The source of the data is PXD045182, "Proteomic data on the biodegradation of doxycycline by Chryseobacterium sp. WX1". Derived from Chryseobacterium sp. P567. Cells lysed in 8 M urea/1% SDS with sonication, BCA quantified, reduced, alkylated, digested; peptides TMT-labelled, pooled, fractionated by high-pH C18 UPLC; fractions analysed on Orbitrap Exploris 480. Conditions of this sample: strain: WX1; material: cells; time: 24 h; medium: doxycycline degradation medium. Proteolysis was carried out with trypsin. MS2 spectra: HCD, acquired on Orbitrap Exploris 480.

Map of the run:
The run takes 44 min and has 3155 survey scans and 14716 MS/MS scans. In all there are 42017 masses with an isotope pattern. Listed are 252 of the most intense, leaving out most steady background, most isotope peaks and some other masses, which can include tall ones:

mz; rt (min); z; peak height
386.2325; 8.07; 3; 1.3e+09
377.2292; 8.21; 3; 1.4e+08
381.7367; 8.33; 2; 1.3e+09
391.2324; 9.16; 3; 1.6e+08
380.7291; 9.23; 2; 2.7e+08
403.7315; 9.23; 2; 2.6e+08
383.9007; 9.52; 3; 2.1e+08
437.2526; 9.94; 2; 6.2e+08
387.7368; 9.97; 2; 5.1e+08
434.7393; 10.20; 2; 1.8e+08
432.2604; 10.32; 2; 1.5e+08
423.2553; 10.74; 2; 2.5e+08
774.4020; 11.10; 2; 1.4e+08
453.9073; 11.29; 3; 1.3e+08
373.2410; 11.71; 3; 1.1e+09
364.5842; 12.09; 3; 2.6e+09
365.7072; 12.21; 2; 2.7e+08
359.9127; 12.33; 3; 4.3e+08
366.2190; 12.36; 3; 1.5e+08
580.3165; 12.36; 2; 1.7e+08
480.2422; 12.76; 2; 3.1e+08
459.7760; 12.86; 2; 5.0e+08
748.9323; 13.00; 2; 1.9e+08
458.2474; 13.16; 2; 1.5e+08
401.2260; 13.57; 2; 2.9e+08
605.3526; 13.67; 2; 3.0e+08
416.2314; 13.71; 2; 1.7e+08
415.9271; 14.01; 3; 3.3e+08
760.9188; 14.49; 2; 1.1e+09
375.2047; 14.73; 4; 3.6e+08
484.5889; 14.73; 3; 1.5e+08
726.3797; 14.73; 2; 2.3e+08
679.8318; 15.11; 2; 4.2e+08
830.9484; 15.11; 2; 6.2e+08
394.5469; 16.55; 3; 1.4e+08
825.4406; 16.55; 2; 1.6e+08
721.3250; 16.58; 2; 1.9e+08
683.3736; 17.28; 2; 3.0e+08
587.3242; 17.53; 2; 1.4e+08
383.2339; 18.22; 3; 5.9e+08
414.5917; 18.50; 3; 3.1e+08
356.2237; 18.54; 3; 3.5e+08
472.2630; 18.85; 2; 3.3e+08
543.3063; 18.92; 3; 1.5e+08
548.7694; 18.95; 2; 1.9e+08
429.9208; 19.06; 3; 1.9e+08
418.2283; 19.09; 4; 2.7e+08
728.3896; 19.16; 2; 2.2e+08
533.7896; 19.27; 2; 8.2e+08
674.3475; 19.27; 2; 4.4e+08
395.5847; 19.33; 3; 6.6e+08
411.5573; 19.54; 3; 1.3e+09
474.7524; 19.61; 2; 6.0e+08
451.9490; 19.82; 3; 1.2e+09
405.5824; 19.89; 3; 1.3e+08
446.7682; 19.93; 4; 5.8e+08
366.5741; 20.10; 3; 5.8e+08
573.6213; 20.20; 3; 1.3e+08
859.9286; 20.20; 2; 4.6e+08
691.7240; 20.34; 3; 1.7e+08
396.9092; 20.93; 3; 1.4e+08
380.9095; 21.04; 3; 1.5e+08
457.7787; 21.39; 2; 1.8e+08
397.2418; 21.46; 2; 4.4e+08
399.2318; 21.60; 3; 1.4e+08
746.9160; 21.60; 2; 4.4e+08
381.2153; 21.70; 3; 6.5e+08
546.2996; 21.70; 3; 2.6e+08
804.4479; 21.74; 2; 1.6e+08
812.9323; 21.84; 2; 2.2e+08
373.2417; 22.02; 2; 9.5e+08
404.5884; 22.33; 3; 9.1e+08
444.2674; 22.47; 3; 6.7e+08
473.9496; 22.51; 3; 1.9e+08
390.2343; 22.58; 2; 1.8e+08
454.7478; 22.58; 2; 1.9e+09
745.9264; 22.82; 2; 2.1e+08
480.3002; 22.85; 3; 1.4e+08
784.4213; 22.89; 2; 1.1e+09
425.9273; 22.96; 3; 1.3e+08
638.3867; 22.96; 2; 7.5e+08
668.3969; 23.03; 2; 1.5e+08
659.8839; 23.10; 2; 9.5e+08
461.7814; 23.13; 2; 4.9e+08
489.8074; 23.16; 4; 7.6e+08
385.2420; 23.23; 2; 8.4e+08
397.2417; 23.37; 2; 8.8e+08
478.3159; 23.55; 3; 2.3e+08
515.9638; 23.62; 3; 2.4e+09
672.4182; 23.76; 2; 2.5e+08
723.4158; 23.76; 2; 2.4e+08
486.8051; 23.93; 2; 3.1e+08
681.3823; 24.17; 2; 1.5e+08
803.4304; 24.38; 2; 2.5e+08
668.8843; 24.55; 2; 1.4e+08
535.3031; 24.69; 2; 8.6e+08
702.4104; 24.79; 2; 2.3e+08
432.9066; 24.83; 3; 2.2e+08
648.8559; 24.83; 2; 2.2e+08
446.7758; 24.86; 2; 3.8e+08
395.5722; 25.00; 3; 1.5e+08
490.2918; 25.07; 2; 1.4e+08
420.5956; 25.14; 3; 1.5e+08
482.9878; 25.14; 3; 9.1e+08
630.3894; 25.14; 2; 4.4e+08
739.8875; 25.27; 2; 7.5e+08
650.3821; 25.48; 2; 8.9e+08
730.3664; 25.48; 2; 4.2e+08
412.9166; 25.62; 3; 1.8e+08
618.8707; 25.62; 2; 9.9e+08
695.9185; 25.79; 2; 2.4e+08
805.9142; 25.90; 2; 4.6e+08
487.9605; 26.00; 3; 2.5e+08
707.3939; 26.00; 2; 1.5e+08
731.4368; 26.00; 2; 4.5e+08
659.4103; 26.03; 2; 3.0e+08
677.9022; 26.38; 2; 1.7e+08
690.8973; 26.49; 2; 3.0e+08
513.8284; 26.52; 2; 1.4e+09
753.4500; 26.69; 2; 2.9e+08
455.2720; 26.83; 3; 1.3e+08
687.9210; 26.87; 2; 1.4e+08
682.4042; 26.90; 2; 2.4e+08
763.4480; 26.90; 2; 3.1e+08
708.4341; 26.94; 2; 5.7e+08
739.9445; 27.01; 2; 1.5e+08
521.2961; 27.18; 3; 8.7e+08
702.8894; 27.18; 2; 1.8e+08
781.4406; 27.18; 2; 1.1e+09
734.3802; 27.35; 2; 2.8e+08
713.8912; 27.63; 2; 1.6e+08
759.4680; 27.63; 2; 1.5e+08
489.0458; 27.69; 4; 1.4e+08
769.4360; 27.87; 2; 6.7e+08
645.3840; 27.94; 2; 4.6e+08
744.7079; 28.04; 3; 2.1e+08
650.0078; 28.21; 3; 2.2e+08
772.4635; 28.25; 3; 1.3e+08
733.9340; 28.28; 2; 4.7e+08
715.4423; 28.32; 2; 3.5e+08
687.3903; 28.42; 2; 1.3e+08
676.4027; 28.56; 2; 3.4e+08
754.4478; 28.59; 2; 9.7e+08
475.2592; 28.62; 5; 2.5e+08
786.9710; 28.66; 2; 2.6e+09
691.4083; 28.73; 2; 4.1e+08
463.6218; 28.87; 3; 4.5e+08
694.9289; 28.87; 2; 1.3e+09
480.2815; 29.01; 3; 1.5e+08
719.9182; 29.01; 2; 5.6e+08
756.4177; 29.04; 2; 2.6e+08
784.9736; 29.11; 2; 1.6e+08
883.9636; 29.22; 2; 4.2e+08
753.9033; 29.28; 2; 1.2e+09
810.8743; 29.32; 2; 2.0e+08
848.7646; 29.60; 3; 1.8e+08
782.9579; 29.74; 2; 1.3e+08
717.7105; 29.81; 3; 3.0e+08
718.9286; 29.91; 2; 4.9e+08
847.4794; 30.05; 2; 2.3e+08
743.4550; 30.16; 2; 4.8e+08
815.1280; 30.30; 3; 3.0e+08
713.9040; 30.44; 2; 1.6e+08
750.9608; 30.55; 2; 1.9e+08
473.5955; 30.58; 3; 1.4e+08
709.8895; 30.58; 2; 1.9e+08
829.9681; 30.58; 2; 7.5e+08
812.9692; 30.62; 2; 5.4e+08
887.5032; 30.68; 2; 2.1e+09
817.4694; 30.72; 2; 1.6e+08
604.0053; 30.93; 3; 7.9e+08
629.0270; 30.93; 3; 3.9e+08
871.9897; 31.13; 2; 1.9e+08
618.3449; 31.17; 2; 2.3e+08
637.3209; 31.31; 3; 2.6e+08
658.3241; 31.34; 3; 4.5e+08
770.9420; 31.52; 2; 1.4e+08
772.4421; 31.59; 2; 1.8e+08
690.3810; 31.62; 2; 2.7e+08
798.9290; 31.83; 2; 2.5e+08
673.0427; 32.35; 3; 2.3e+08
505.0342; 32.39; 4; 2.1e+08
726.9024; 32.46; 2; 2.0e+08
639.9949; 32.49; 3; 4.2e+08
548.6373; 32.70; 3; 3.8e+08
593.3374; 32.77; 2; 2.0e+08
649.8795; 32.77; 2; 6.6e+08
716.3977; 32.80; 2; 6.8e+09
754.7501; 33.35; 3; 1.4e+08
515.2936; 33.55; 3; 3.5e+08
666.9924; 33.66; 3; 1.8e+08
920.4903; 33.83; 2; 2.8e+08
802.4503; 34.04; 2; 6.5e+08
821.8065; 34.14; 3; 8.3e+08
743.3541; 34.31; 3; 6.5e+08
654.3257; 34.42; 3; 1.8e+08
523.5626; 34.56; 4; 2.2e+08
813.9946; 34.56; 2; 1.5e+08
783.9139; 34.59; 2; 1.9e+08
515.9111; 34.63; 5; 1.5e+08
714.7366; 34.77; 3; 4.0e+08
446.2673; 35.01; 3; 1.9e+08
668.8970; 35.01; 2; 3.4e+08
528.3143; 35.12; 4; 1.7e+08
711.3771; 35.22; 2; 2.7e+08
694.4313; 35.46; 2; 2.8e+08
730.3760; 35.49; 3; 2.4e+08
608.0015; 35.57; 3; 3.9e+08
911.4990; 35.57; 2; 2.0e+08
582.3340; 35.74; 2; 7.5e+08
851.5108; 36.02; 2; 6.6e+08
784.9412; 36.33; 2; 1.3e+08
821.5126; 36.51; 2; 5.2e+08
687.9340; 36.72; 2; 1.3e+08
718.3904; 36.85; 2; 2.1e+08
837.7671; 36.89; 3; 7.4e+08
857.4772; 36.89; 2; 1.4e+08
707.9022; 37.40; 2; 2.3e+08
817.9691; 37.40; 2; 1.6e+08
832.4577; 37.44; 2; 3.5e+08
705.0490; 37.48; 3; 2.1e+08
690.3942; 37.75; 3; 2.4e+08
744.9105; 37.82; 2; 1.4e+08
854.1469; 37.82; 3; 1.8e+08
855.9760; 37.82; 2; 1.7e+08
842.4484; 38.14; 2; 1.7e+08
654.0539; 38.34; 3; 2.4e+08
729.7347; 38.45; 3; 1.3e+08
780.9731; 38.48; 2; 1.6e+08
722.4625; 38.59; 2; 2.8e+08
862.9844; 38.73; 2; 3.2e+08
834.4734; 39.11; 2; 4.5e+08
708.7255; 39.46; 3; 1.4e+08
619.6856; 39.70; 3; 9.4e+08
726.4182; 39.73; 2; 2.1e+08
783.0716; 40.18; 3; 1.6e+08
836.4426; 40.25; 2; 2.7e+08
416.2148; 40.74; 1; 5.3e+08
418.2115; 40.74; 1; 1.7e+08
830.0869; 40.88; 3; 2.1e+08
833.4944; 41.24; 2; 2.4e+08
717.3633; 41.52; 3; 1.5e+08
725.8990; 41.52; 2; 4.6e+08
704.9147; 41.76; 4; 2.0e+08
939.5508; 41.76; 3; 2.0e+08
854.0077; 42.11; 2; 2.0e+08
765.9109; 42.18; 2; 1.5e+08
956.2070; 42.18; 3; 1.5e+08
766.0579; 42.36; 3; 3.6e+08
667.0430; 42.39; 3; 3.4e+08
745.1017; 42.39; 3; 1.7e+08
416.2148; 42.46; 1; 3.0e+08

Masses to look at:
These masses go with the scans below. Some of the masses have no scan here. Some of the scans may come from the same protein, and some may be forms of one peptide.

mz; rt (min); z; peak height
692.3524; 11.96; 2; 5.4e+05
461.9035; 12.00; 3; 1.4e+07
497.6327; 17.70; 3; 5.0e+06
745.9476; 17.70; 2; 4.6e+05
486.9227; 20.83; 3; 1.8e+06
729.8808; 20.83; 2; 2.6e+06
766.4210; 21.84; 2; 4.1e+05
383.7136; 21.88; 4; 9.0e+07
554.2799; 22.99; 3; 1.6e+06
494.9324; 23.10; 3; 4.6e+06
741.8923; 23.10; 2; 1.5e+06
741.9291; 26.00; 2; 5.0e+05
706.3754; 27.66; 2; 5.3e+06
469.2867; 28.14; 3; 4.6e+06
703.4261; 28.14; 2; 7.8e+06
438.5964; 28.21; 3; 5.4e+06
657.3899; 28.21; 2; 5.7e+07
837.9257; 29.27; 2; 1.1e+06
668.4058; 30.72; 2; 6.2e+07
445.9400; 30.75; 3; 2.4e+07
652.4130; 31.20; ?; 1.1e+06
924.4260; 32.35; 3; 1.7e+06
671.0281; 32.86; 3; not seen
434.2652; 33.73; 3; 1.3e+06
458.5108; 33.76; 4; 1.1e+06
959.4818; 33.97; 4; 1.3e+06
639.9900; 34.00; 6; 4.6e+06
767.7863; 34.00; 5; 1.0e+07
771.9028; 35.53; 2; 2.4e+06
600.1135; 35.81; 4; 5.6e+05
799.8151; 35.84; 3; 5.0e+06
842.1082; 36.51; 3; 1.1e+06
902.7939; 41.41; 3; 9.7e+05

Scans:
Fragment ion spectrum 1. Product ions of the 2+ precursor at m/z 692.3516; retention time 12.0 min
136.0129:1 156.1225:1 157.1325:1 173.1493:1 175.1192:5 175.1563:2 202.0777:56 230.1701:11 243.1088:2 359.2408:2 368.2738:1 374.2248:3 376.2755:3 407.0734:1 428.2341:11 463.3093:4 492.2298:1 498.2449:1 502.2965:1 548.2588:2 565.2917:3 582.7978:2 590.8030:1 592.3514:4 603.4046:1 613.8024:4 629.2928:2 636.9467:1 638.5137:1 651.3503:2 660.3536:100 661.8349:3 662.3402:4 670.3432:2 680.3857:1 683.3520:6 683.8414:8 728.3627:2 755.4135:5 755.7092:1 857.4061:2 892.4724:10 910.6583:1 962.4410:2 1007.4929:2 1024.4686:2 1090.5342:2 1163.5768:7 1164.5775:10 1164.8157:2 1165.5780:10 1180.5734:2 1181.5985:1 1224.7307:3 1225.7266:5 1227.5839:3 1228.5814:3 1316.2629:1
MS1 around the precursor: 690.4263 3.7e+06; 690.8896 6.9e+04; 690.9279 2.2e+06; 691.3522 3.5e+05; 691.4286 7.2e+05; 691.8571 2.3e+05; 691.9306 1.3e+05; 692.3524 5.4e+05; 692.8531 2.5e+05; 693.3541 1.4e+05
Best hit: (+229.16)-M(+15.99)DHYESK(+229.16) [highly likely, 90%]
Source protein: TonB-dependent siderophore receptor (EU348_10515, A0A411DMP3, Chryseobacterium indologenes)
Assignments: 376.2755 y1, 463.3093 y2, 592.3514 y3, 755.4135 y4, 892.4724 y5, 1007.4929 y6, 492.2298 b2, 629.2928 b3, 428.2341 b2-CH4SO, 565.2917 b3-CH4SO, 660.3536 parent-CH4SO++, 683.3520 parent-H2O++, 683.8414 parent-NH3++, 230.1701 cleaved tag

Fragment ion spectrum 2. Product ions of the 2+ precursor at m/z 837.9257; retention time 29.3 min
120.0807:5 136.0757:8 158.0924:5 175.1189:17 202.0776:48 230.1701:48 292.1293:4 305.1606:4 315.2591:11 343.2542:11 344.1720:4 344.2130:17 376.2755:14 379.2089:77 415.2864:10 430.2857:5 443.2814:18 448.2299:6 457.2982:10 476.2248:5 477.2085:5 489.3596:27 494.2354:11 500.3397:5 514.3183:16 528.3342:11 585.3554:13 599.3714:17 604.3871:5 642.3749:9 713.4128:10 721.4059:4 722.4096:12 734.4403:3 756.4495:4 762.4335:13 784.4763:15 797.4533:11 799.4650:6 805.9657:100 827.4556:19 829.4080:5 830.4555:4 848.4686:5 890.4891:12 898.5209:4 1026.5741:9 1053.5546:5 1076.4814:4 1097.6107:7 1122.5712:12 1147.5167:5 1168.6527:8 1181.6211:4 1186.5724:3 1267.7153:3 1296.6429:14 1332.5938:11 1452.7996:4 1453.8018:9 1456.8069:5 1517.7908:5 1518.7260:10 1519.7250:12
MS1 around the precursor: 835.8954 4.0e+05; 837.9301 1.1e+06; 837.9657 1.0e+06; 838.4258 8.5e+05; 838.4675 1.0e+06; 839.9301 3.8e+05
Best hit: (+229.16)-LNAAYQYQN(+0.98)GFR [almost certain, 99%]
Source protein: TonB-dependent siderophore receptor (EU348_10515, A0A411DMP3, Chryseobacterium indologenes)
Assignments: 175.1189 y1, 379.2089 y3, 494.2354 y4, 1076.4814 y8, 1147.5167 y9, 1332.5938 y11, 343.2542 b1, 457.2982 b2, 528.3342 b3, 599.3714 b4, 762.4335 b5, 890.4891 b6, 1053.5546 b7, 1181.6211 b8, 1296.6429 b9, 158.0924 y1-NH3, 305.1606 y2-NH3, 476.2248 y4-H2O, 477.2085 y4-NH3, 315.2591 a1, 500.3397 a3, 734.4403 a5, 829.4080 parent-NH3++, 120.0807 imm F, 136.0757 imm Y, 230.1701 cleaved tag

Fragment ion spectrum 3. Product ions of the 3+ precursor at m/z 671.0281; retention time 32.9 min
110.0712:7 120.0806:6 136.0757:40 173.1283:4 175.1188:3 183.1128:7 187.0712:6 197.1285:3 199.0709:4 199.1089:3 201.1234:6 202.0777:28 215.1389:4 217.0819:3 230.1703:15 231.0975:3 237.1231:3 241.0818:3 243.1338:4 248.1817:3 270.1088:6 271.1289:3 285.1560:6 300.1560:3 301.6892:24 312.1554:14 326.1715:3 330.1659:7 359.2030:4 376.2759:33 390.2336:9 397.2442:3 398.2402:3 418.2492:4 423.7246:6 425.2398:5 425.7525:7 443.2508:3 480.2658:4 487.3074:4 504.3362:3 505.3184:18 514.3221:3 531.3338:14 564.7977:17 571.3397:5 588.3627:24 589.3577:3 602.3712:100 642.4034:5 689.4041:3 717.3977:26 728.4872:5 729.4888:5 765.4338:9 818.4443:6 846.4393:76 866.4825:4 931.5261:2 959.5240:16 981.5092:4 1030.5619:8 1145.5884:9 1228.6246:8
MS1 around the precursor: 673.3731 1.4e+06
Best hit: unknown

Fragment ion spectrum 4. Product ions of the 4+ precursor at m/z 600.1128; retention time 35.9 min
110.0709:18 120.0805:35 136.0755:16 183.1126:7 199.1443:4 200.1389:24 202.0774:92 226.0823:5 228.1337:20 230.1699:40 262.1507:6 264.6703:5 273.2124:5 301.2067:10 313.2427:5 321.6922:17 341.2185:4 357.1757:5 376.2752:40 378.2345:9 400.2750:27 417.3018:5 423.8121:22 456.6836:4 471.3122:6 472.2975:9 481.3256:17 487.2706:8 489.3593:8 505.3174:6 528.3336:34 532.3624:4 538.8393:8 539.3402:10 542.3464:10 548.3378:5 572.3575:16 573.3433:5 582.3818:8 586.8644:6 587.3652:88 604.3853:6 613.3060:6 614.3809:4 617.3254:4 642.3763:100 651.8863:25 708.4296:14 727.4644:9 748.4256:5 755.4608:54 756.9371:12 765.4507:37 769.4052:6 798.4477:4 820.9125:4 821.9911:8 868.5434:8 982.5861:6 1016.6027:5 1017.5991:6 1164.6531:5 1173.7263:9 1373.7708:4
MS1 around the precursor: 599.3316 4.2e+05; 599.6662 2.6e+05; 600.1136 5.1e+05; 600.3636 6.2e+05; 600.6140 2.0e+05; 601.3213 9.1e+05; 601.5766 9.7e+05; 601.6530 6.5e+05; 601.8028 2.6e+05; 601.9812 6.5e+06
Best hit: (+229.16)-AVQNLINIEPDDK(+229.16)IK(+229.16) [almost certain, 99%]
Source protein: DNA gyrase subunit A (gyrA, A0A411DIH4, Chryseobacterium indologenes)
Assignments: 376.2752 y1, 489.3593 y2, 423.8121 y3++, 481.3256 y4++, 538.8393 y5++, 1173.7263 y6, 587.3652 y6++, 651.8863 y7++, 708.4296 y8++, 765.4507 y9++, 821.9911 y10++, 301.2067 b1, 400.2750 b2, 528.3336 b3, 642.3763 b4, 755.4608 b5, 868.5434 b6, 982.5861 b7, 756.9371 y9-NH3++, 273.2124 a1, 614.3809 a4, 727.4644 a5, 200.1389 int(VQ-CO), 228.1337 int(VQ), 341.2185 int(NLI), 357.1757 int(NIE), 230.1699 cleaved tag, 539.3402 y5++ iso1

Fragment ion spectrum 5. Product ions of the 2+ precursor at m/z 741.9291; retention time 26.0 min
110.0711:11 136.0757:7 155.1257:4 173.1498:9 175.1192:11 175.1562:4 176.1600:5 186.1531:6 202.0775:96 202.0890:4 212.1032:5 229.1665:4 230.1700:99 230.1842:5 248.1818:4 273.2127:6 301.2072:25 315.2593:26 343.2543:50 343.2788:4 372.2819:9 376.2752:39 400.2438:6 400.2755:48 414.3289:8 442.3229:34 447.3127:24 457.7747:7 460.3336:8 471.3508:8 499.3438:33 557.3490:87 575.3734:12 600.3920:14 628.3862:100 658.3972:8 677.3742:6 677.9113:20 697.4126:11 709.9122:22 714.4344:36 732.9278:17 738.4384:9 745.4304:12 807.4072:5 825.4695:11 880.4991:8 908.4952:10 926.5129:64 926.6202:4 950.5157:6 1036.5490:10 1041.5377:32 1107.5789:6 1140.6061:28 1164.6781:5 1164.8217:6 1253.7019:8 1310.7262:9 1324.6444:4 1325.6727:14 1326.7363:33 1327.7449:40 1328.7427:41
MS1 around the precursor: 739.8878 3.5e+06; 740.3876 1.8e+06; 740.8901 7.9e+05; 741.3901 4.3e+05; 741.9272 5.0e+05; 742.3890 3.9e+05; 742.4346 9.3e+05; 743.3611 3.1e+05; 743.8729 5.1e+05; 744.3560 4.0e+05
Best hit: (+229.16)-LVN(+0.98)TSYQAK(+229.16) [almost certain, 99%]
Source protein: TonB-dependent siderophore receptor (EU348_10515, A0A411DMP3, Chryseobacterium indologenes)
Assignments: 376.2752 y1, 447.3127 y2, 575.3734 y3, 738.4384 y4, 825.4695 y5, 926.5129 y6, 1041.5377 y7, 1140.6061 y8, 343.2543 b1, 442.3229 b2, 557.3490 b3, 658.3972 b4, 745.4304 b5, 908.4952 b6, 1036.5490 b7, 1107.5789 b8, 315.2593 a1, 414.3289 a2, 880.4991 a6, 732.9278 parent-H2O++, 136.0757 imm Y, 230.1700 cleaved tag

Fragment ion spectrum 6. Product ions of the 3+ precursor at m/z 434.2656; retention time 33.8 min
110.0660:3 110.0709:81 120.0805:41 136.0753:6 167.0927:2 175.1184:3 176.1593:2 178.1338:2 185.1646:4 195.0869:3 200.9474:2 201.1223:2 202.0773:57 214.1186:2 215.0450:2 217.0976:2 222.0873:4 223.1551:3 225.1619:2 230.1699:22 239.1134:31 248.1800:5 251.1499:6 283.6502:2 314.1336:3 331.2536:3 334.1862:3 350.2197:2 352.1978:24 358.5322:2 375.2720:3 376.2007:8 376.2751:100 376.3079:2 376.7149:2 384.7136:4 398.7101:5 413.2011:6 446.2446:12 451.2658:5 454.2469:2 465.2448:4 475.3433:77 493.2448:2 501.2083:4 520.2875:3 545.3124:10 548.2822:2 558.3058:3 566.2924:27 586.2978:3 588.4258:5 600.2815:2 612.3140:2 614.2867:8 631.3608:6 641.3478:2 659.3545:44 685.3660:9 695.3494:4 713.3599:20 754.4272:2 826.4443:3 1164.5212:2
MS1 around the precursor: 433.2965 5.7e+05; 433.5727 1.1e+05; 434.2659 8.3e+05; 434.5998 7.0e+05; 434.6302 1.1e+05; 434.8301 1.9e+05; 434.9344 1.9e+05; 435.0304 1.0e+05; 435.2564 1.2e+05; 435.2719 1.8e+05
Best hit: THLVDFLVK(+229.16) [almost certain, 99%]
Source protein: DUF1343 domain-containing protein (EU348_04140, A0A411DJ62, Chryseobacterium indologenes)
Assignments: 376.2751 y1, 475.3433 y2, 588.4258 y3, 239.1134 b2, 352.1978 b3, 451.2658 b4, 566.2924 b5, 283.6502 b5++, 713.3599 b6, 826.4443 b7, 334.1862 b3-H2O, 548.2822 b5-H2O, 695.3494 b6-H2O, 685.3660 a6, 223.1551 int(HL-CO), 251.1499 int(HL), 350.2197 int(HLV), 465.2448 int(HLVD), 110.0709 imm H, 120.0805 imm F, 230.1699 cleaved tag

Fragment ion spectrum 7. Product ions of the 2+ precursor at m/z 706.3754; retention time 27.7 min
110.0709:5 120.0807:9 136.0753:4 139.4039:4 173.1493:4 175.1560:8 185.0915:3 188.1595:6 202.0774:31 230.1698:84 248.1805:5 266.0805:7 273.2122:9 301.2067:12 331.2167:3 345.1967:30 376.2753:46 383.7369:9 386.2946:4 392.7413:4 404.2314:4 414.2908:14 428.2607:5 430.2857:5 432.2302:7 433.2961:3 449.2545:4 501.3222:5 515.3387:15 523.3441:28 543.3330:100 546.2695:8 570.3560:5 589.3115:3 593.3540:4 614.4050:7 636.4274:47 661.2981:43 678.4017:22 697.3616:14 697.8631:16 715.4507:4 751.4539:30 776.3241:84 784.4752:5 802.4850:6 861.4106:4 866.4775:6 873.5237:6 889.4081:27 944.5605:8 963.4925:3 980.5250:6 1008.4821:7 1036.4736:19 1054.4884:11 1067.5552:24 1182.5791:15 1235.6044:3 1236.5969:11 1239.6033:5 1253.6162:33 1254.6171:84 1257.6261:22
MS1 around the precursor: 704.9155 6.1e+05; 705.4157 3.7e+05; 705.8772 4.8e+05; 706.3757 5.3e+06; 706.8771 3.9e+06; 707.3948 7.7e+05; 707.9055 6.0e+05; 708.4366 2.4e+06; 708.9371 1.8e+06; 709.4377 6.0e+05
Best hit: (+229.16)-DSNDDLFK(+229.16) [almost certain, 99%]
Source protein: Histidine biosynthesis bifunctional protein HisIE (hisIE, A0AAJ1R3K6, Chryseobacterium gambrini)
Assignments: 376.2753 y1, 523.3441 y2, 636.4274 y3, 751.4539 y4, 866.4775 y5, 980.5250 y6, 1067.5552 y7, 345.1967 b1, 432.2302 b2, 546.2695 b3, 661.2981 b4, 776.3241 b5, 889.4081 b6, 1036.4736 b7, 963.4925 y6-NH3, 404.2314 a2, 861.4106 a6, 1008.4821 a7, 697.8631 parent-NH3++, 120.0807 imm F, 230.1698 cleaved tag

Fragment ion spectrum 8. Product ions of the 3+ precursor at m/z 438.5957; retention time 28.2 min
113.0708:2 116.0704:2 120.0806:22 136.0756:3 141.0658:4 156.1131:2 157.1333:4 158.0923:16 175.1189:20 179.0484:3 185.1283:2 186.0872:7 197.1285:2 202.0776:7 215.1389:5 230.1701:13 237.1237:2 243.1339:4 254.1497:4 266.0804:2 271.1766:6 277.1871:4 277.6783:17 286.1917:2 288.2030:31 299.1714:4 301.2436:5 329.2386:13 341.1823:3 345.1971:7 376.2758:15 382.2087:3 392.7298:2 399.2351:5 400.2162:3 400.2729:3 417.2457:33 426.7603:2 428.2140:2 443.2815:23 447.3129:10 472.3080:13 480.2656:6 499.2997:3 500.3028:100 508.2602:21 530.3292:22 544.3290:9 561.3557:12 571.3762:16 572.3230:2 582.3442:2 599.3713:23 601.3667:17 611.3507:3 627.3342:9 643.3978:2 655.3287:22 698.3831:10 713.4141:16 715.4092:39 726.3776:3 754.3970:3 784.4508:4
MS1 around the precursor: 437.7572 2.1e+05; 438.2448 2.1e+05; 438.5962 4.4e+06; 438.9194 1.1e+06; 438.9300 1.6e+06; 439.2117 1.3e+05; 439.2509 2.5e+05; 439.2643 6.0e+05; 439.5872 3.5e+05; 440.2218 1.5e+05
Best hit: (+229.16)-VNGVNAIEIR [almost certain, 99%]
Source protein: DNA gyrase subunit A (gyrA, A0A411DIH4, Chryseobacterium indologenes)
Assignments: 175.1189 y1, 288.2030 y2, 417.2457 y3, 530.3292 y4, 601.3667 y5, 715.4092 y6, 329.2386 b1, 443.2815 b2, 500.3028 b3, 599.3713 b4, 713.4141 b5, 784.4508 b6, 158.0923 y1-NH3, 271.1766 y2-NH3, 399.2351 y3-H2O, 400.2162 y3-NH3, 698.3831 y6-NH3, 582.3442 b4-NH3, 301.2436 a1, 472.3080 a3, 571.3762 a4, 157.1333 int(AI-CO), 185.1283 int(AI), 186.0872 int(NA), 215.1389 int(IE-CO), 243.1339 int(IE), 299.1714 int(NAI), 428.2140 int(NAIE), 230.1701 cleaved tag

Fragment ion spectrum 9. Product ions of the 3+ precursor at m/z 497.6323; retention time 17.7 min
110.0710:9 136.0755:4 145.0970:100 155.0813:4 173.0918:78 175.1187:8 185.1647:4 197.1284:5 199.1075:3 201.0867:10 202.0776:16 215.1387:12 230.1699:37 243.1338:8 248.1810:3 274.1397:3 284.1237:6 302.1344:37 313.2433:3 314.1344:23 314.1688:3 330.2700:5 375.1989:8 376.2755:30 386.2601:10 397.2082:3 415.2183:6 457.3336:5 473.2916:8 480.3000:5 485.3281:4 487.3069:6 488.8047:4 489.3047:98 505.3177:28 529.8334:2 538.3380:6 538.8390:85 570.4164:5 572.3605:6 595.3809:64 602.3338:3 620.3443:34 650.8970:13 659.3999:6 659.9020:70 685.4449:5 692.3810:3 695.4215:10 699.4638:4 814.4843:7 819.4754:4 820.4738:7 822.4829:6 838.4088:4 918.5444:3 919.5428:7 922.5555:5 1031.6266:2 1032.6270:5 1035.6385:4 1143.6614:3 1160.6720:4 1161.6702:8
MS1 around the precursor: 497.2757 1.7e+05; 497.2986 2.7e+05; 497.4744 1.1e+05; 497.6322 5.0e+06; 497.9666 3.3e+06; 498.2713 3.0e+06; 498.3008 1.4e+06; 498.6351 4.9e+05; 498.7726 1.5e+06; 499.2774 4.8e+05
Best hit: TAELVK(+229.16)DEK(+229.16) [almost certain, 99%]
Source protein: DNA gyrase subunit A (gyrA, A0A411DIH4, Chryseobacterium indologenes)
Assignments: 376.2755 y1, 505.3177 y2, 620.3443 y3, 489.3047 y4++, 538.8390 y5++, 595.3809 y6++, 659.9020 y7++, 695.4215 y8++, 173.0918 b2, 302.1344 b3, 415.2183 b4, 487.3069 y2-H2O, 602.3338 y3-H2O, 480.3000 y4-H2O++, 529.8334 y5-H2O++, 650.8970 y7-H2O++, 155.0813 b2-H2O, 284.1237 b3-H2O, 397.2082 b4-H2O, 145.0970 a2, 274.1397 a3, 201.0867 int(AE), 215.1387 int(EL-CO), 243.1338 int(EL), 314.1688 int(AEL), 457.3336 int(VK(+229.16)), 473.2916 int(K(+229.16)D), 570.4164 int(LVK(+229.16)), 572.3605 int(VK(+229.16)D), 685.4449 int(LVK(+229.16)D), 699.4638 int(ELVK(+229.16)), 230.1699 cleaved tag

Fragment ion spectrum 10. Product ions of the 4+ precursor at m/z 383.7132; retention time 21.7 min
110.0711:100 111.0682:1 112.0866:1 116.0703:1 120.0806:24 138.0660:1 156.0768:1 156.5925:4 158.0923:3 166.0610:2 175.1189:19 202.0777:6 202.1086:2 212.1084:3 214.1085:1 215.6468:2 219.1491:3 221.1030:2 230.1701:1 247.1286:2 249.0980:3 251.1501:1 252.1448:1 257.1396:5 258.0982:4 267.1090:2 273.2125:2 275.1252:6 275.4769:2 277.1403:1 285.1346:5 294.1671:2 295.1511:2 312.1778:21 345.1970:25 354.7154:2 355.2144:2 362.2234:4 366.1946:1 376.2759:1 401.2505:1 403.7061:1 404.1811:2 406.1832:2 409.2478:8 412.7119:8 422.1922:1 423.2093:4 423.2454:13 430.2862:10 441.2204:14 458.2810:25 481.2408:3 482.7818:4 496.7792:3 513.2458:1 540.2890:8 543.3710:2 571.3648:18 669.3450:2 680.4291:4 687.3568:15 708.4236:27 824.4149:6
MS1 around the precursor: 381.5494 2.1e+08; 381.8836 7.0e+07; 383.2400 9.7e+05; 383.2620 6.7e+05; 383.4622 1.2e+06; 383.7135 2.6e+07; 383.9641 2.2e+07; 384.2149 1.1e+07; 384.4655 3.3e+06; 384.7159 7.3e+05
Best hit: (+229.16)-DIIHHFVEHR [almost certain, 99%]
Source protein: DNA gyrase subunit A (gyrA, A0A411DIH4, Chryseobacterium indologenes)
Assignments: 175.1189 y1, 312.1778 y2, 156.5925 y2++, 441.2204 y3, 540.2890 y4, 687.3568 y5, 824.4149 y6, 412.7119 y6++, 275.4769 y6+++, 481.2408 y7++, 345.1970 b1, 458.2810 b2, 571.3648 b3, 708.4236 b4, 354.7154 b4++, 423.2454 b5++, 496.7792 b6++, 158.0923 y1-NH3, 294.1671 y2-H2O, 295.1511 y2-NH3, 423.2093 y3-H2O, 212.1084 y3-H2O++, 669.3450 y5-H2O, 403.7061 y6-H2O++, 430.2862 a2, 543.3710 a3, 680.4291 a4, 247.1286 int(HH-CO), 249.0980 int(EH-H2O), 251.1501 int(IH), 257.1396 int(HF-CO), 267.1090 int(EH), 275.1252 int(HH), 285.1346 int(HF), 422.1922 int(HHF), 513.2458 int(HFVE), 110.0711 imm H, 112.0866 imm R-NH3, 120.0806 imm F, 230.1701 cleaved tag

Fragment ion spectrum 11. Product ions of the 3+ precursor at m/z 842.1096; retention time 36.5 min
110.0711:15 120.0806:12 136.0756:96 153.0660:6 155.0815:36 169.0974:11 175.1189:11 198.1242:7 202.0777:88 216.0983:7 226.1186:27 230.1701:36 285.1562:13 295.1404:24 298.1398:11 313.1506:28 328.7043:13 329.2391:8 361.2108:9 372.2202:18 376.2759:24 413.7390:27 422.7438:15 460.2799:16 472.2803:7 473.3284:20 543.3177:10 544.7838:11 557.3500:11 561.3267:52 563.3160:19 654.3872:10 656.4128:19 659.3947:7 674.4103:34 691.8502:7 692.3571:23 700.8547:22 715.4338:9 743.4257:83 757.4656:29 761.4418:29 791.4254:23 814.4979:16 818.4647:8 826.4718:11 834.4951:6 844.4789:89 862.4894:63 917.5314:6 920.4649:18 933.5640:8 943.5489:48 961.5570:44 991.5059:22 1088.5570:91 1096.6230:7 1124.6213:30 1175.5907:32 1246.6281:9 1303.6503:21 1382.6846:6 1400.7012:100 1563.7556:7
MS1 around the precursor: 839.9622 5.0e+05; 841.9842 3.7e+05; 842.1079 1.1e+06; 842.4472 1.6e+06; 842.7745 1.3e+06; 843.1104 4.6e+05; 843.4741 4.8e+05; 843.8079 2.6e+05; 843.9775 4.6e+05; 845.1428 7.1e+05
Best hit: (+229.16)-MVTISTVYPGASPAEVETSVTR [almost certain, 99%]
Source protein: Efflux RND transporter permease subunit (EU348_15835, A0A411DQD1, Chryseobacterium indologenes)
Assignments: 175.1189 y1, 563.3160 y5, 692.3571 y6, 791.4254 y7, 920.4649 y8, 991.5059 y9, 1088.5570 y10, 544.7838 y10++, 1175.5907 y11, 1246.6281 y12, 1303.6503 y13, 1400.7012 y14, 700.8547 y14++, 1563.7556 y15, 361.2108 b1, 460.2799 b2, 561.3267 b3, 674.4103 b4, 761.4418 b5, 862.4894 b6, 961.5570 b7, 1124.6213 b8, 1382.6846 y14-H2O, 691.8502 y14-H2O++, 543.3177 b3-H2O, 743.4257 b5-H2O, 844.4789 b6-H2O, 943.5489 b7-H2O, 834.4951 a6, 933.5640 a7, 1096.6230 a8, 155.0815 int(PG), 169.0974 int(PA), 216.0983 int(GAS), 226.1186 int(PGA), 298.1398 int(PAE), 313.1506 int(PGAS), 136.0756 imm Y, 230.1701 cleaved tag

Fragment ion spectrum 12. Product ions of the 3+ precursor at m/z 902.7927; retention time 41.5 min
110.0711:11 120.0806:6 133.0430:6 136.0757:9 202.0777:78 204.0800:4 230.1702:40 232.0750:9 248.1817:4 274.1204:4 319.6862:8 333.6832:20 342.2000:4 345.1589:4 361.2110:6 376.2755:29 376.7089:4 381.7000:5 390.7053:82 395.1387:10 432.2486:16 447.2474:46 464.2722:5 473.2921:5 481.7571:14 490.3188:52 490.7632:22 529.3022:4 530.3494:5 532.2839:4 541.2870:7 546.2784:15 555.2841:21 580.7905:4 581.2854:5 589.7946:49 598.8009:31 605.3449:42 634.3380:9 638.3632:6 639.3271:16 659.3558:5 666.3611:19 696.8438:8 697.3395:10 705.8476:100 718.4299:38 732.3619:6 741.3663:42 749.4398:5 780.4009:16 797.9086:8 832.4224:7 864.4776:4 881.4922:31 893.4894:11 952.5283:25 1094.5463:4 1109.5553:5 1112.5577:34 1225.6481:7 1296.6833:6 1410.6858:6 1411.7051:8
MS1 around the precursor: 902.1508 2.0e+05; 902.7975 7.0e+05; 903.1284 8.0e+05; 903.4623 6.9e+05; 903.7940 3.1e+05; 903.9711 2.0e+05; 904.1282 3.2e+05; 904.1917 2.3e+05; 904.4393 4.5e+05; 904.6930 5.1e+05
Best hit: (+229.16)-MAPHNLSESVDAIC(+57.02)AYIDNK(+229.16) [almost certain, 99%]
Source protein: DNA gyrase subunit A (gyrA, A0A411DIH4, Chryseobacterium indologenes)
Assignments: 376.2755 y1, 490.3188 y2, 605.3449 y3, 718.4299 y4, 881.4922 y5, 952.5283 y6, 1112.5577 y7, 1225.6481 y8, 1296.6833 y9, 1411.7051 y10, 361.2110 b1, 432.2486 b2, 529.3022 b3, 666.3611 b4, 333.6832 b4++, 780.4009 b5, 390.7053 b5++, 893.4894 b6, 447.2474 b6++, 490.7632 b7++, 1109.5553 b8, 555.2841 b8++, 598.8009 b9++, 1410.6858 b11, 705.8476 b11++, 741.3663 b12++, 797.9086 b13++, 473.2921 y2-NH3, 1094.5463 y7-H2O, 381.7000 b5-H2O++, 481.7571 b7-H2O++, 546.2784 b8-H2O++, 589.7946 b9-H2O++, 639.3271 b10-H2O++, 696.8438 b11-H2O++, 697.3395 b11-NH3++, 732.3619 b12-H2O++, 638.3632 a4, 204.0800 int(C(+57.02)A-CO), 232.0750 int(C(+57.02)A), 274.1204 int(IC(+57.02)), 345.1589 int(AIC(+57.02)), 395.1387 int(C(+57.02)AY), 110.0711 imm H, 133.0430 imm C(cam), 136.0757 imm Y, 230.1702 cleaved tag

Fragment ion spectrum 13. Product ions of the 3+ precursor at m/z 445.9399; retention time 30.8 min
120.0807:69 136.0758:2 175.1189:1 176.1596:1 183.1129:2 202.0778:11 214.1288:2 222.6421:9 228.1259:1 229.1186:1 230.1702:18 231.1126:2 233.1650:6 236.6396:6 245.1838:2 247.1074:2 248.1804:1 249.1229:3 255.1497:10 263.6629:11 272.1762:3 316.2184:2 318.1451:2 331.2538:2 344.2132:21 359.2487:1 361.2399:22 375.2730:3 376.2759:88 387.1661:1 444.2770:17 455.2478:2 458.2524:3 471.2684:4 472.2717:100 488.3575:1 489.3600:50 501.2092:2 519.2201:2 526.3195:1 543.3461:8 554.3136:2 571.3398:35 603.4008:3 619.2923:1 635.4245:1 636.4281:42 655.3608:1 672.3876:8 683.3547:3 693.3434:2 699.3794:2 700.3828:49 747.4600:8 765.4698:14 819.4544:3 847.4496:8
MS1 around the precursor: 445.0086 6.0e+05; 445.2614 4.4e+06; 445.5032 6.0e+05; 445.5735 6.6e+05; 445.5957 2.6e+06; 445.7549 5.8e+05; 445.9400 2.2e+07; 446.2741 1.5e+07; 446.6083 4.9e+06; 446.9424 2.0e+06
Best hit: (+229.16)-NLNEFLK(+229.16) [highly likely, 95%]
Source protein: Lipoprotein (EU348_16145, A0A411DQL5, Chryseobacterium indologenes)
Assignments: 376.2759 y1, 489.3600 y2, 245.1838 y2++, 636.4281 y3, 765.4698 y4, 344.2132 b1, 571.3398 b3, 700.3828 b4, 847.4496 b5, 359.2487 y1-NH3, 747.4600 y4-H2O, 554.3136 b3-NH3, 683.3547 b4-NH3, 316.2184 a1, 543.3461 a3, 672.3876 a4, 819.4544 a5, 120.0807 imm F, 230.1702 cleaved tag

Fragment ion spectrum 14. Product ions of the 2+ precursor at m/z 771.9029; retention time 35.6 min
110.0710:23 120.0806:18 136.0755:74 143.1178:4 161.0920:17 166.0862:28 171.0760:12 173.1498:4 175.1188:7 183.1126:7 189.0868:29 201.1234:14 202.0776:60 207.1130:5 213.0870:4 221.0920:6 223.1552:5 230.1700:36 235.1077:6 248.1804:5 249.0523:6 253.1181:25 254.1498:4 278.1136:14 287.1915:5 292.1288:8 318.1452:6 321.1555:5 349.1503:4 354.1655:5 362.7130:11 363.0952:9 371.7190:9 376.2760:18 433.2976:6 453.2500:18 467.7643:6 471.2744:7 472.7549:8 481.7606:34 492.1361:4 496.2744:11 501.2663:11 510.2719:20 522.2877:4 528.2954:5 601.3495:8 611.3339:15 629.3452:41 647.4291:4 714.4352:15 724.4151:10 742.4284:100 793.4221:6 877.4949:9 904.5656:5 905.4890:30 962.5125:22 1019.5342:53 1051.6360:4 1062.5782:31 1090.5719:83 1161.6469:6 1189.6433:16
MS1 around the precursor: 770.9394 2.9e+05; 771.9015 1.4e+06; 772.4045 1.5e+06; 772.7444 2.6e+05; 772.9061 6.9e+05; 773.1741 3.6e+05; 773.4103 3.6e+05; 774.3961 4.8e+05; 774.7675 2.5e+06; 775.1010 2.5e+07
Best hit: (+229.16)-GPSGTLYGGAVTSF [almost certain, 99%]
Source protein: TonB-dependent siderophore receptor (EU348_10515, A0A411DMP3, Chryseobacterium indologenes)
Assignments: 166.0862 y1, 253.1181 y2, 354.1655 y3, 287.1915 b1, 471.2744 b3, 528.2954 b4, 629.3452 b5, 742.4284 b6, 905.4890 b7, 962.5125 b8, 1019.5342 b9, 1090.5719 b10, 1189.6433 b11, 235.1077 y2-H2O, 611.3339 b5-H2O, 724.4151 b6-H2O, 601.3495 a5, 714.4352 a6, 877.4949 a7, 1062.5782 a10, 1161.6469 a11, 161.0920 int(TS-CO), 171.0760 int(TS-H2O), 183.1126 int(VT-H2O), 189.0868 int(TS), 201.1234 int(VT), 221.0920 int(YG), 278.1136 int(YGG), 349.1503 int(YGGA), 120.0806 imm F, 136.0755 imm Y, 230.1700 cleaved tag

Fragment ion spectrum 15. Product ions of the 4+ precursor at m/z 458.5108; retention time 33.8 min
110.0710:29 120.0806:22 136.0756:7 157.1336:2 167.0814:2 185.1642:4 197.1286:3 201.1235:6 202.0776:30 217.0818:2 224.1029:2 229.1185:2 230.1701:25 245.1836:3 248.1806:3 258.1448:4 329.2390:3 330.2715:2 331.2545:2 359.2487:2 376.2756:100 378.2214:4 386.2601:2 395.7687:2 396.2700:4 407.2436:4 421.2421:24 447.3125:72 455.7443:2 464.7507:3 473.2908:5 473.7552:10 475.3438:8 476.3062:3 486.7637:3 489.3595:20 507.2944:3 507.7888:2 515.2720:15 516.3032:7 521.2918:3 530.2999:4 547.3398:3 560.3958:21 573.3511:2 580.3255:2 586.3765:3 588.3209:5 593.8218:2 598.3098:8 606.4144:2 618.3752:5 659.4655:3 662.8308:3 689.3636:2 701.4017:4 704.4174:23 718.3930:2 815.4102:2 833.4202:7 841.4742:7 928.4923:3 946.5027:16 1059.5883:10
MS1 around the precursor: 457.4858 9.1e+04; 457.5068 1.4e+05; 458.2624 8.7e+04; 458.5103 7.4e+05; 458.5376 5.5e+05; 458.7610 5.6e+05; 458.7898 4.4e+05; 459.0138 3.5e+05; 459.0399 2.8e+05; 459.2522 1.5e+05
Best hit: (+229.16)-VFIDHMGPSELK(+229.16) [almost certain, 99%]
Source protein: Pirin family protein (EG352_20040, A0AAD1DWT9, Chryseobacterium indologenes)
Assignments: 376.2756 y1, 489.3595 y2, 245.1836 y2++, 329.2390 b1, 476.3062 b2, 704.4174 b4, 841.4742 b5, 421.2421 b5++, 486.7637 b6++, 515.2720 b7++, 359.2487 y1-NH3, 598.3098 b9-H2O++, 662.8308 b10-H2O++, 201.1235 int(ID-CO), 217.0818 int(SE), 229.1185 int(ID), 110.0710 imm H, 120.0806 imm F, 230.1701 cleaved tag

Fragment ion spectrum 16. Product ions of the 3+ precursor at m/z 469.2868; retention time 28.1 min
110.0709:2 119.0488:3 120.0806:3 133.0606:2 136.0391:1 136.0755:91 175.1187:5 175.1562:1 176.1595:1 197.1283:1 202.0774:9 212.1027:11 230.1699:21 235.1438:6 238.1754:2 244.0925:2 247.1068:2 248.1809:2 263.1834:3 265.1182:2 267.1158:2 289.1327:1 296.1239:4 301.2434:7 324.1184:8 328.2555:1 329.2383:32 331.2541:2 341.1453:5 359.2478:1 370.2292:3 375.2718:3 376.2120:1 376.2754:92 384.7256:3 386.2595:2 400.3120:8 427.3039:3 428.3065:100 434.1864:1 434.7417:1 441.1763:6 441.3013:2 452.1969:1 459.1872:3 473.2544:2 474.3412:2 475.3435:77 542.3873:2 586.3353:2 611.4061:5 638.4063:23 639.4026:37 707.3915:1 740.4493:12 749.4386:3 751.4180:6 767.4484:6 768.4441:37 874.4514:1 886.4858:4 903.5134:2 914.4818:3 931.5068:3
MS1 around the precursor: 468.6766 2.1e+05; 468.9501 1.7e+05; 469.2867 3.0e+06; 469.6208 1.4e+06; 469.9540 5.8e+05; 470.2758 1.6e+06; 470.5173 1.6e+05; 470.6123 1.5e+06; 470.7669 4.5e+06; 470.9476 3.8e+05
Best hit: (+229.16)-VVPNEYVK(+229.16) [almost certain, 99%]
Source protein: Uncharacterized protein (EU348_13485, A0A411DPA4, Chryseobacterium indologenes)
Assignments: 376.2754 y1, 475.3435 y2, 238.1754 y2++, 638.4063 y3, 767.4484 y4, 329.2383 b1, 428.3065 b2, 639.4026 b4, 768.4441 b5, 931.5068 b6, 359.2478 y1-NH3, 749.4386 y4-H2O, 751.4180 b5-NH3, 914.4818 b6-NH3, 301.2434 a1, 400.3120 a2, 611.4061 a4, 740.4493 a5, 903.5134 a6, 197.1283 int(VP), 212.1027 int(PN), 244.0925 int(NE), 341.1453 int(PNE), 136.0755 imm Y, 230.1699 cleaved tag

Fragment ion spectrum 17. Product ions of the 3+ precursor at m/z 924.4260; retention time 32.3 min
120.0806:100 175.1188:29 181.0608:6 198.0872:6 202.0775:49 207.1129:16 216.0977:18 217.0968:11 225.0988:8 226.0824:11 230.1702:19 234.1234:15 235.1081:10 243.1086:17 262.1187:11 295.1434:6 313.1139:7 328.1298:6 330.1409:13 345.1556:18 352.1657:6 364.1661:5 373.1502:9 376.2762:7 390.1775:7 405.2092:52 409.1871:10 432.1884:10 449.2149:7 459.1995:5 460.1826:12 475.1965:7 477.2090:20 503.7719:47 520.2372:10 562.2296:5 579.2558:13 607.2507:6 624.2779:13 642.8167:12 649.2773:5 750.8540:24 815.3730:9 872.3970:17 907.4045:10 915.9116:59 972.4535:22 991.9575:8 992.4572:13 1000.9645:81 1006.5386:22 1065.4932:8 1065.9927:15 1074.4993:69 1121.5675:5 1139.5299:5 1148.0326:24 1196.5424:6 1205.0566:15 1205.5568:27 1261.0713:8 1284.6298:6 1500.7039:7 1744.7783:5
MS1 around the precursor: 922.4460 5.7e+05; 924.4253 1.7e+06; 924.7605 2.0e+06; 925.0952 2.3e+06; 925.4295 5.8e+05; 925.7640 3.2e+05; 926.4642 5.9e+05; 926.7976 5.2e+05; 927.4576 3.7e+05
Best hit: FSQNFFGLSNESEYDK(+229.16)EDTER [almost certain, 99%]
Source protein: Metallophosphoesterase (EU348_14125, A0A411DPF9, Chryseobacterium indologenes)
Assignments: 175.1188 y1, 405.2092 y3, 520.2372 y4, 649.2773 y5, 1006.5386 y6, 503.7719 y6++, 1121.5675 y7, 1284.6298 y8, 642.8167 y8++, 1500.7039 y10, 750.8540 y10++, 815.3730 y11++, 872.3970 y12++, 915.9116 y13++, 972.4535 y14++, 1000.9645 y15++, 1074.4993 y16++, 1148.0326 y17++, 1205.0566 y18++, 235.1081 b2, 477.2090 b4, 624.2779 b5, 907.4045 y13-NH3++, 991.9575 y15-H2O++, 992.4572 y15-NH3++, 1065.4932 y16-H2O++, 1065.9927 y16-NH3++, 1139.5299 y17-NH3++, 1196.5424 y18-NH3++, 217.0968 b2-H2O, 345.1556 b3-H2O, 459.1995 b4-H2O, 460.1826 b4-NH3, 607.2507 b5-NH3, 207.1129 a2, 449.2149 a4, 198.0872 int(SQ-H2O), 216.0977 int(SQ), 234.1234 int(NF-CO), 243.1086 int(QN), 262.1187 int(NF), 295.1434 int(FF), 330.1409 int(SQN), 352.1657 int(FFG), 390.1775 int(QNF), 409.1871 int(NFF), 120.0806 imm F, 230.1702 cleaved tag, 1205.5568 y18++ iso1

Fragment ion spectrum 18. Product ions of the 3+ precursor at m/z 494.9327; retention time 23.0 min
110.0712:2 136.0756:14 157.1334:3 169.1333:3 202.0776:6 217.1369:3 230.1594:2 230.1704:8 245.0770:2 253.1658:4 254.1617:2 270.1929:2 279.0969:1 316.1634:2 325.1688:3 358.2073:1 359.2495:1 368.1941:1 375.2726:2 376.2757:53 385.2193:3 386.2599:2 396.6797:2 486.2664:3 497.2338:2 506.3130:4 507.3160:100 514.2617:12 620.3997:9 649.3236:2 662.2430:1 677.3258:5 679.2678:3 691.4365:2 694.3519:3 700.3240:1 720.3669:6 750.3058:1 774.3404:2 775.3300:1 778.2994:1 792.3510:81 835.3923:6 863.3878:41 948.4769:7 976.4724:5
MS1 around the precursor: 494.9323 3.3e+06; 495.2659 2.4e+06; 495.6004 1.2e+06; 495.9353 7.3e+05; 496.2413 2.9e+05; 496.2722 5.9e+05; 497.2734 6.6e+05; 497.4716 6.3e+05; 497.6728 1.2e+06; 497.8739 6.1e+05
Best hit: IRDEYDAIMK(+229.16) [almost certain, 99%]
Source protein: DNA gyrase subunit A (gyrA, A0A411DIH4, Chryseobacterium indologenes)
Assignments: 376.2757 y1, 507.3160 y2, 254.1617 y2++, 620.3997 y3, 691.4365 y4, 270.1929 b2, 385.2193 b3, 514.2617 b4, 677.3258 b5, 792.3510 b6, 396.6797 b6++, 863.3878 b7, 976.4724 b8, 359.2495 y1-NH3, 253.1658 b2-NH3, 368.1941 b3-NH3, 497.2338 b4-NH3, 774.3404 b6-H2O, 775.3300 b6-NH3, 486.2664 a4, 835.3923 a7, 948.4769 a8, 245.0770 int(DE), 279.0969 int(YD), 136.0756 imm Y, 230.1704 cleaved tag

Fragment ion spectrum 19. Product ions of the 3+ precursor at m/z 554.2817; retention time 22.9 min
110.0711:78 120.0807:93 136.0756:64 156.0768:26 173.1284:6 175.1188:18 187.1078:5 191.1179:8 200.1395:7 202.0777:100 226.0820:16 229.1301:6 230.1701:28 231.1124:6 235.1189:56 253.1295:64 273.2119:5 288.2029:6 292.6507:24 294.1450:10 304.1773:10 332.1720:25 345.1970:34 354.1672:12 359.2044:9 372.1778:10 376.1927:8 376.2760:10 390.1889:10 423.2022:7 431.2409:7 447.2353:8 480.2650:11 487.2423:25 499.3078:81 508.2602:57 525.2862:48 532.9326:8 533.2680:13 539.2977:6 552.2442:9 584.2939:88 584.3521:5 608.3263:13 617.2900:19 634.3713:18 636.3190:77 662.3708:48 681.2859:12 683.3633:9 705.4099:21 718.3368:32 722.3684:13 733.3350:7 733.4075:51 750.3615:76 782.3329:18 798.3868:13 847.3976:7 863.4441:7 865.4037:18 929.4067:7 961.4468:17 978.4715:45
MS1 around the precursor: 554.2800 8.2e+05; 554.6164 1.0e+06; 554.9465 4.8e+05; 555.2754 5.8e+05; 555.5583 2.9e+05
Best hit: (+229.16)-DYQNLDVPPHPH [almost certain, 99%]
Source protein: Pirin family protein (EG352_20040, A0AAD1DWT9, Chryseobacterium indologenes)
Assignments: 156.0768 y1, 253.1295 y2, 390.1889 y3, 487.2423 y4, 584.2939 y5, 292.6507 y5++, 683.3633 y6, 798.3868 y7, 345.1970 b1, 508.2602 b2, 636.3190 b3, 750.3615 b4, 863.4441 b5, 978.4715 b6, 235.1189 y2-H2O, 372.1778 y3-H2O, 447.2353 y8-H2O++, 733.3350 b4-NH3, 961.4468 b6-NH3, 480.2650 a2, 608.3263 a3, 722.3684 a4, 332.1720 int(PPH), 431.2409 int(VPPH), 110.0711 imm H, 136.0756 imm Y, 230.1701 cleaved tag

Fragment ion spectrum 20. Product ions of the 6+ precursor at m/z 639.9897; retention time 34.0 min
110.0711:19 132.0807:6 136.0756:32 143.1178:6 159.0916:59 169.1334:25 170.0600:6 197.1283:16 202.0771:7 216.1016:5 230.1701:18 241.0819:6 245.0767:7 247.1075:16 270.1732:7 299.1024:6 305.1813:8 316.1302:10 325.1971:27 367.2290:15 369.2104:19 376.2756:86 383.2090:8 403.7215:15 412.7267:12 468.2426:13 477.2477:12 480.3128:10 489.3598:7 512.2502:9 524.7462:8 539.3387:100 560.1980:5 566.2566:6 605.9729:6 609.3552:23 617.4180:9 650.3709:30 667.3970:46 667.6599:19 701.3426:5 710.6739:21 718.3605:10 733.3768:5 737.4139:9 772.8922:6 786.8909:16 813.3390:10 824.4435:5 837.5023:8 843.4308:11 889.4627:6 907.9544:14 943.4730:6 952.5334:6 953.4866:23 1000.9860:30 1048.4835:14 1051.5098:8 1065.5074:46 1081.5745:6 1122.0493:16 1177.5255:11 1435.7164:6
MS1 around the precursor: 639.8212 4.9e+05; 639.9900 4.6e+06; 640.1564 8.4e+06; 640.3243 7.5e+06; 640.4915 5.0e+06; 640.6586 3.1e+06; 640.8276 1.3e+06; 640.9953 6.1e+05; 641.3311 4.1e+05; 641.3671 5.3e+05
Best hit: (+229.16)-HLEQSEPTFHHIEADEIPVWEEDGIQYK(+229.16) [almost certain, 99%]
Source protein: a variant or close relative of Pirin family protein (EG352_20040, A0AAD1DWT9, Chryseobacterium indologenes)
Assignments: 376.2756 y1, 539.3387 y2, 270.1732 y2++, 667.3970 y3, 837.5023 y5, 952.5334 y6, 1081.5745 y7, 367.2290 b1, 480.3128 b2, 609.3552 b3, 305.1813 b3++, 737.4139 b4, 369.2104 b4++, 824.4435 b5, 412.7267 b5++, 953.4866 b6, 477.2477 b6++, 1435.7164 b10, 718.3605 b10++, 786.8909 b11++, 843.4308 b12++, 907.9544 b13++, 943.4730 b14++, 1000.9860 b15++, 667.6599 b15+++, 1065.5074 b16++, 710.6739 b16+++, 1122.0493 b17++, 650.3709 y3-NH3, 403.7215 b5-H2O++, 468.2426 b6-H2O++, 169.1334 int(PV-CO), 197.1283 int(PV), 245.0767 int(DE), 316.1302 int(WE), 383.2090 int(PVW), 512.2502 int(PVWE), 560.1980 int(WEED), 733.3768 int(PTFHHI), 110.0711 imm H, 136.0756 imm Y, 159.0916 imm W, 230.1701 cleaved tag

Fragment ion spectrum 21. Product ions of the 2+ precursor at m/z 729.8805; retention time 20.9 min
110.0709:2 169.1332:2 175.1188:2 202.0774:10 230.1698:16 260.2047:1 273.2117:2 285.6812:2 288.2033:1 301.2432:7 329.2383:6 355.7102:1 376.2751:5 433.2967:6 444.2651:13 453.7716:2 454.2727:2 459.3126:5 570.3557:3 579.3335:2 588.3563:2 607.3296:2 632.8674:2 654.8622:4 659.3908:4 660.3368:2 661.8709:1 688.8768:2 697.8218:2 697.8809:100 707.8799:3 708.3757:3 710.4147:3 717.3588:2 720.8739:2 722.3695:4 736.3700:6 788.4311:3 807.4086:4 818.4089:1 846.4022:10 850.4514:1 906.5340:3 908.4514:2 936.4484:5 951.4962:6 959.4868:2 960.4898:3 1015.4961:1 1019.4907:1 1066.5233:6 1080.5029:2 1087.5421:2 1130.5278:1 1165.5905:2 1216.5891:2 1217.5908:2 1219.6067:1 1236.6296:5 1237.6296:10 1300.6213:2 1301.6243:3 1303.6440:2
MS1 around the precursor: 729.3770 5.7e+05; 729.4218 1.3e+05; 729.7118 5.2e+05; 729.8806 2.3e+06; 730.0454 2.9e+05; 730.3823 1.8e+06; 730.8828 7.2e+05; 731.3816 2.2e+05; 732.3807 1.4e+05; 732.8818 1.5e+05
Best hit: (+229.16)-VDYEAEM(+15.99)K(+229.16) [almost certain, 99%]
Source protein: Efflux RND transporter permease subunit (EU348_15835, A0A411DQD1, Chryseobacterium indologenes)
Assignments: 376.2751 y1, 1015.4961 y6, 1130.5278 y7, 329.2383 b1, 444.2651 b2, 607.3296 b3, 736.3700 b4, 807.4086 b5, 936.4484 b6, 459.3126 y2-CH4SO, 588.3563 y3-CH4SO, 659.3908 y4-CH4SO, 788.4311 y5-CH4SO, 951.4962 y6-CH4SO, 1066.5233 y7-CH4SO, 1019.4907 b7-CH4SO, 301.2432 a1, 579.3335 a3, 708.3757 a4, 908.4514 a6, 697.8809 parent-CH4SO++, 720.8739 parent-H2O++, 230.1698 cleaved tag
Another precursor seems to contribute: (+229.16)-VDSEGEIQEPVGM(+15.99)HGK(+229.16), charge 3, m/z 729.38; its peaks: 433.2967 y2, 570.3557 y3, 660.3368 b4, 717.3588 b5, 846.4022 b6, 959.4868 b7, 1087.5421 b8, 1216.5891 b9

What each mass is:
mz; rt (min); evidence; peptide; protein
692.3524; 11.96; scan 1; (+229.16)-M(+15.99)DHYESK(+229.16); TonB-dependent siderophore receptor (A0A411DMP3)
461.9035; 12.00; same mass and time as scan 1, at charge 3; (+229.16)-M(+15.99)DHYESK(+229.16); TonB-dependent siderophore receptor (A0A411DMP3)
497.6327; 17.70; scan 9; TAELVK(+229.16)DEK(+229.16); gyrA
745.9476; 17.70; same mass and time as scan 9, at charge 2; TAELVK(+229.16)DEK(+229.16); gyrA
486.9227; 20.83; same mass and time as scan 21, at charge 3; (+229.16)-VDYEAEM(+15.99)K(+229.16); Efflux RND transporter permease subunit (A0A411DQD1)
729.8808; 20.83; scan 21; (+229.16)-VDYEAEM(+15.99)K(+229.16); Efflux RND transporter permease subunit (A0A411DQD1)
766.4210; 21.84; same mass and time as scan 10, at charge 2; (+229.16)-DIIHHFVEHR; gyrA
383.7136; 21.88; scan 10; (+229.16)-DIIHHFVEHR; gyrA
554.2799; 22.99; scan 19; (+229.16)-DYQNLDVPPHPH; Pirin family protein (A0AAD1DWT9)
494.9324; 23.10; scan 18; IRDEYDAIMK(+229.16); gyrA
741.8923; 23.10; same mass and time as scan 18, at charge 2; IRDEYDAIMK(+229.16); gyrA
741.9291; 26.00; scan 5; (+229.16)-LVN(+0.98)TSYQAK(+229.16); TonB-dependent siderophore receptor (A0A411DMP3)
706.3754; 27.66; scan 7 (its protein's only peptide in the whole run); (+229.16)-DSNDDLFK(+229.16); hisIE (rests on one peptide)
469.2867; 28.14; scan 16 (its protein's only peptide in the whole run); (+229.16)-VVPNEYVK(+229.16); Uncharacterized protein (A0A411DPA4) (rests on one peptide)
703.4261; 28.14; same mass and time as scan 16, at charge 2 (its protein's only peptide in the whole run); (+229.16)-VVPNEYVK(+229.16); Uncharacterized protein (A0A411DPA4) (rests on one peptide)
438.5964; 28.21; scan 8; (+229.16)-VNGVNAIEIR; gyrA
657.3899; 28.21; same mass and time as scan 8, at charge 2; (+229.16)-VNGVNAIEIR; gyrA
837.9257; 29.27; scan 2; (+229.16)-LNAAYQYQN(+0.98)GFR; TonB-dependent siderophore receptor (A0A411DMP3)
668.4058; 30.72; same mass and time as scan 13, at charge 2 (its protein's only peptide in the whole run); (+229.16)-NLNEFLK(+229.16); Lipoprotein (A0A411DQL5) (rests on one peptide)
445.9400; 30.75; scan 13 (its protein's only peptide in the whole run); (+229.16)-NLNEFLK(+229.16); Lipoprotein (A0A411DQL5) (rests on one peptide)
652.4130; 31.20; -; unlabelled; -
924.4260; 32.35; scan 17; FSQNFFGLSNESEYDK(+229.16)EDTER; Metallophosphoesterase (A0A411DPF9)
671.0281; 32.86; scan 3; unlabelled; -
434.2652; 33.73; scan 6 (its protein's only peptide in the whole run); THLVDFLVK(+229.16); DUF1343 domain-containing protein (A0A411DJ62) (rests on one peptide)
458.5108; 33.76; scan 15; (+229.16)-VFIDHMGPSELK(+229.16); Pirin family protein (A0AAD1DWT9)
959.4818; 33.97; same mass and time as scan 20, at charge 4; (+229.16)-HLEQSEPTFHHIEADEIPVWEEDGIQYK(+229.16); a variant or close relative of Pirin family protein (A0AAD1DWT9)
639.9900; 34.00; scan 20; (+229.16)-HLEQSEPTFHHIEADEIPVWEEDGIQYK(+229.16); a variant or close relative of Pirin family protein (A0AAD1DWT9)
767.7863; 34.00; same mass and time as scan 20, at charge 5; (+229.16)-HLEQSEPTFHHIEADEIPVWEEDGIQYK(+229.16); a variant or close relative of Pirin family protein (A0AAD1DWT9)
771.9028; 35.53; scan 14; (+229.16)-GPSGTLYGGAVTSF; TonB-dependent siderophore receptor (A0A411DMP3)
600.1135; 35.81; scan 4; (+229.16)-AVQNLINIEPDDK(+229.16)IK(+229.16); gyrA
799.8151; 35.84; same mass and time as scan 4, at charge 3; (+229.16)-AVQNLINIEPDDK(+229.16)IK(+229.16); gyrA
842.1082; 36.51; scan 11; (+229.16)-MVTISTVYPGASPAEVETSVTR; Efflux RND transporter permease subunit (A0A411DQD1)
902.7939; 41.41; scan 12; (+229.16)-MAPHNLSESVDAIC(+57.02)AYIDNK(+229.16); gyrA

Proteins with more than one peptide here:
- Scans 1, 2, 5 and 14: 4 peptides of TonB-dependent siderophore receptor (EU348_10515, A0A411DMP3, Chryseobacterium indologenes). These scans cover residues 47-55, 224-237, 286-297 and 552-558 of its 822 residues.
- Scans 4, 8, 9, 10, 12 and 18: 6 peptides of DNA gyrase subunit A (gyrA, A0A411DIH4, Chryseobacterium indologenes). These scans cover residues 182-201, 275-283, 347-356, 441-450, 585-599 and 640-649 of its 864 residues.
- Scans 11 and 21: 2 peptides of Efflux RND transporter permease subunit (EU348_15835, A0A411DQD1, Chryseobacterium indologenes). These scans cover residues 44-65 and 1035-1042 of its 1062 residues.
- Scans 15, 19 and 20: 3 peptides of Pirin family protein (EG352_20040, A0AAD1DWT9, Chryseobacterium indologenes) or of its close relatives.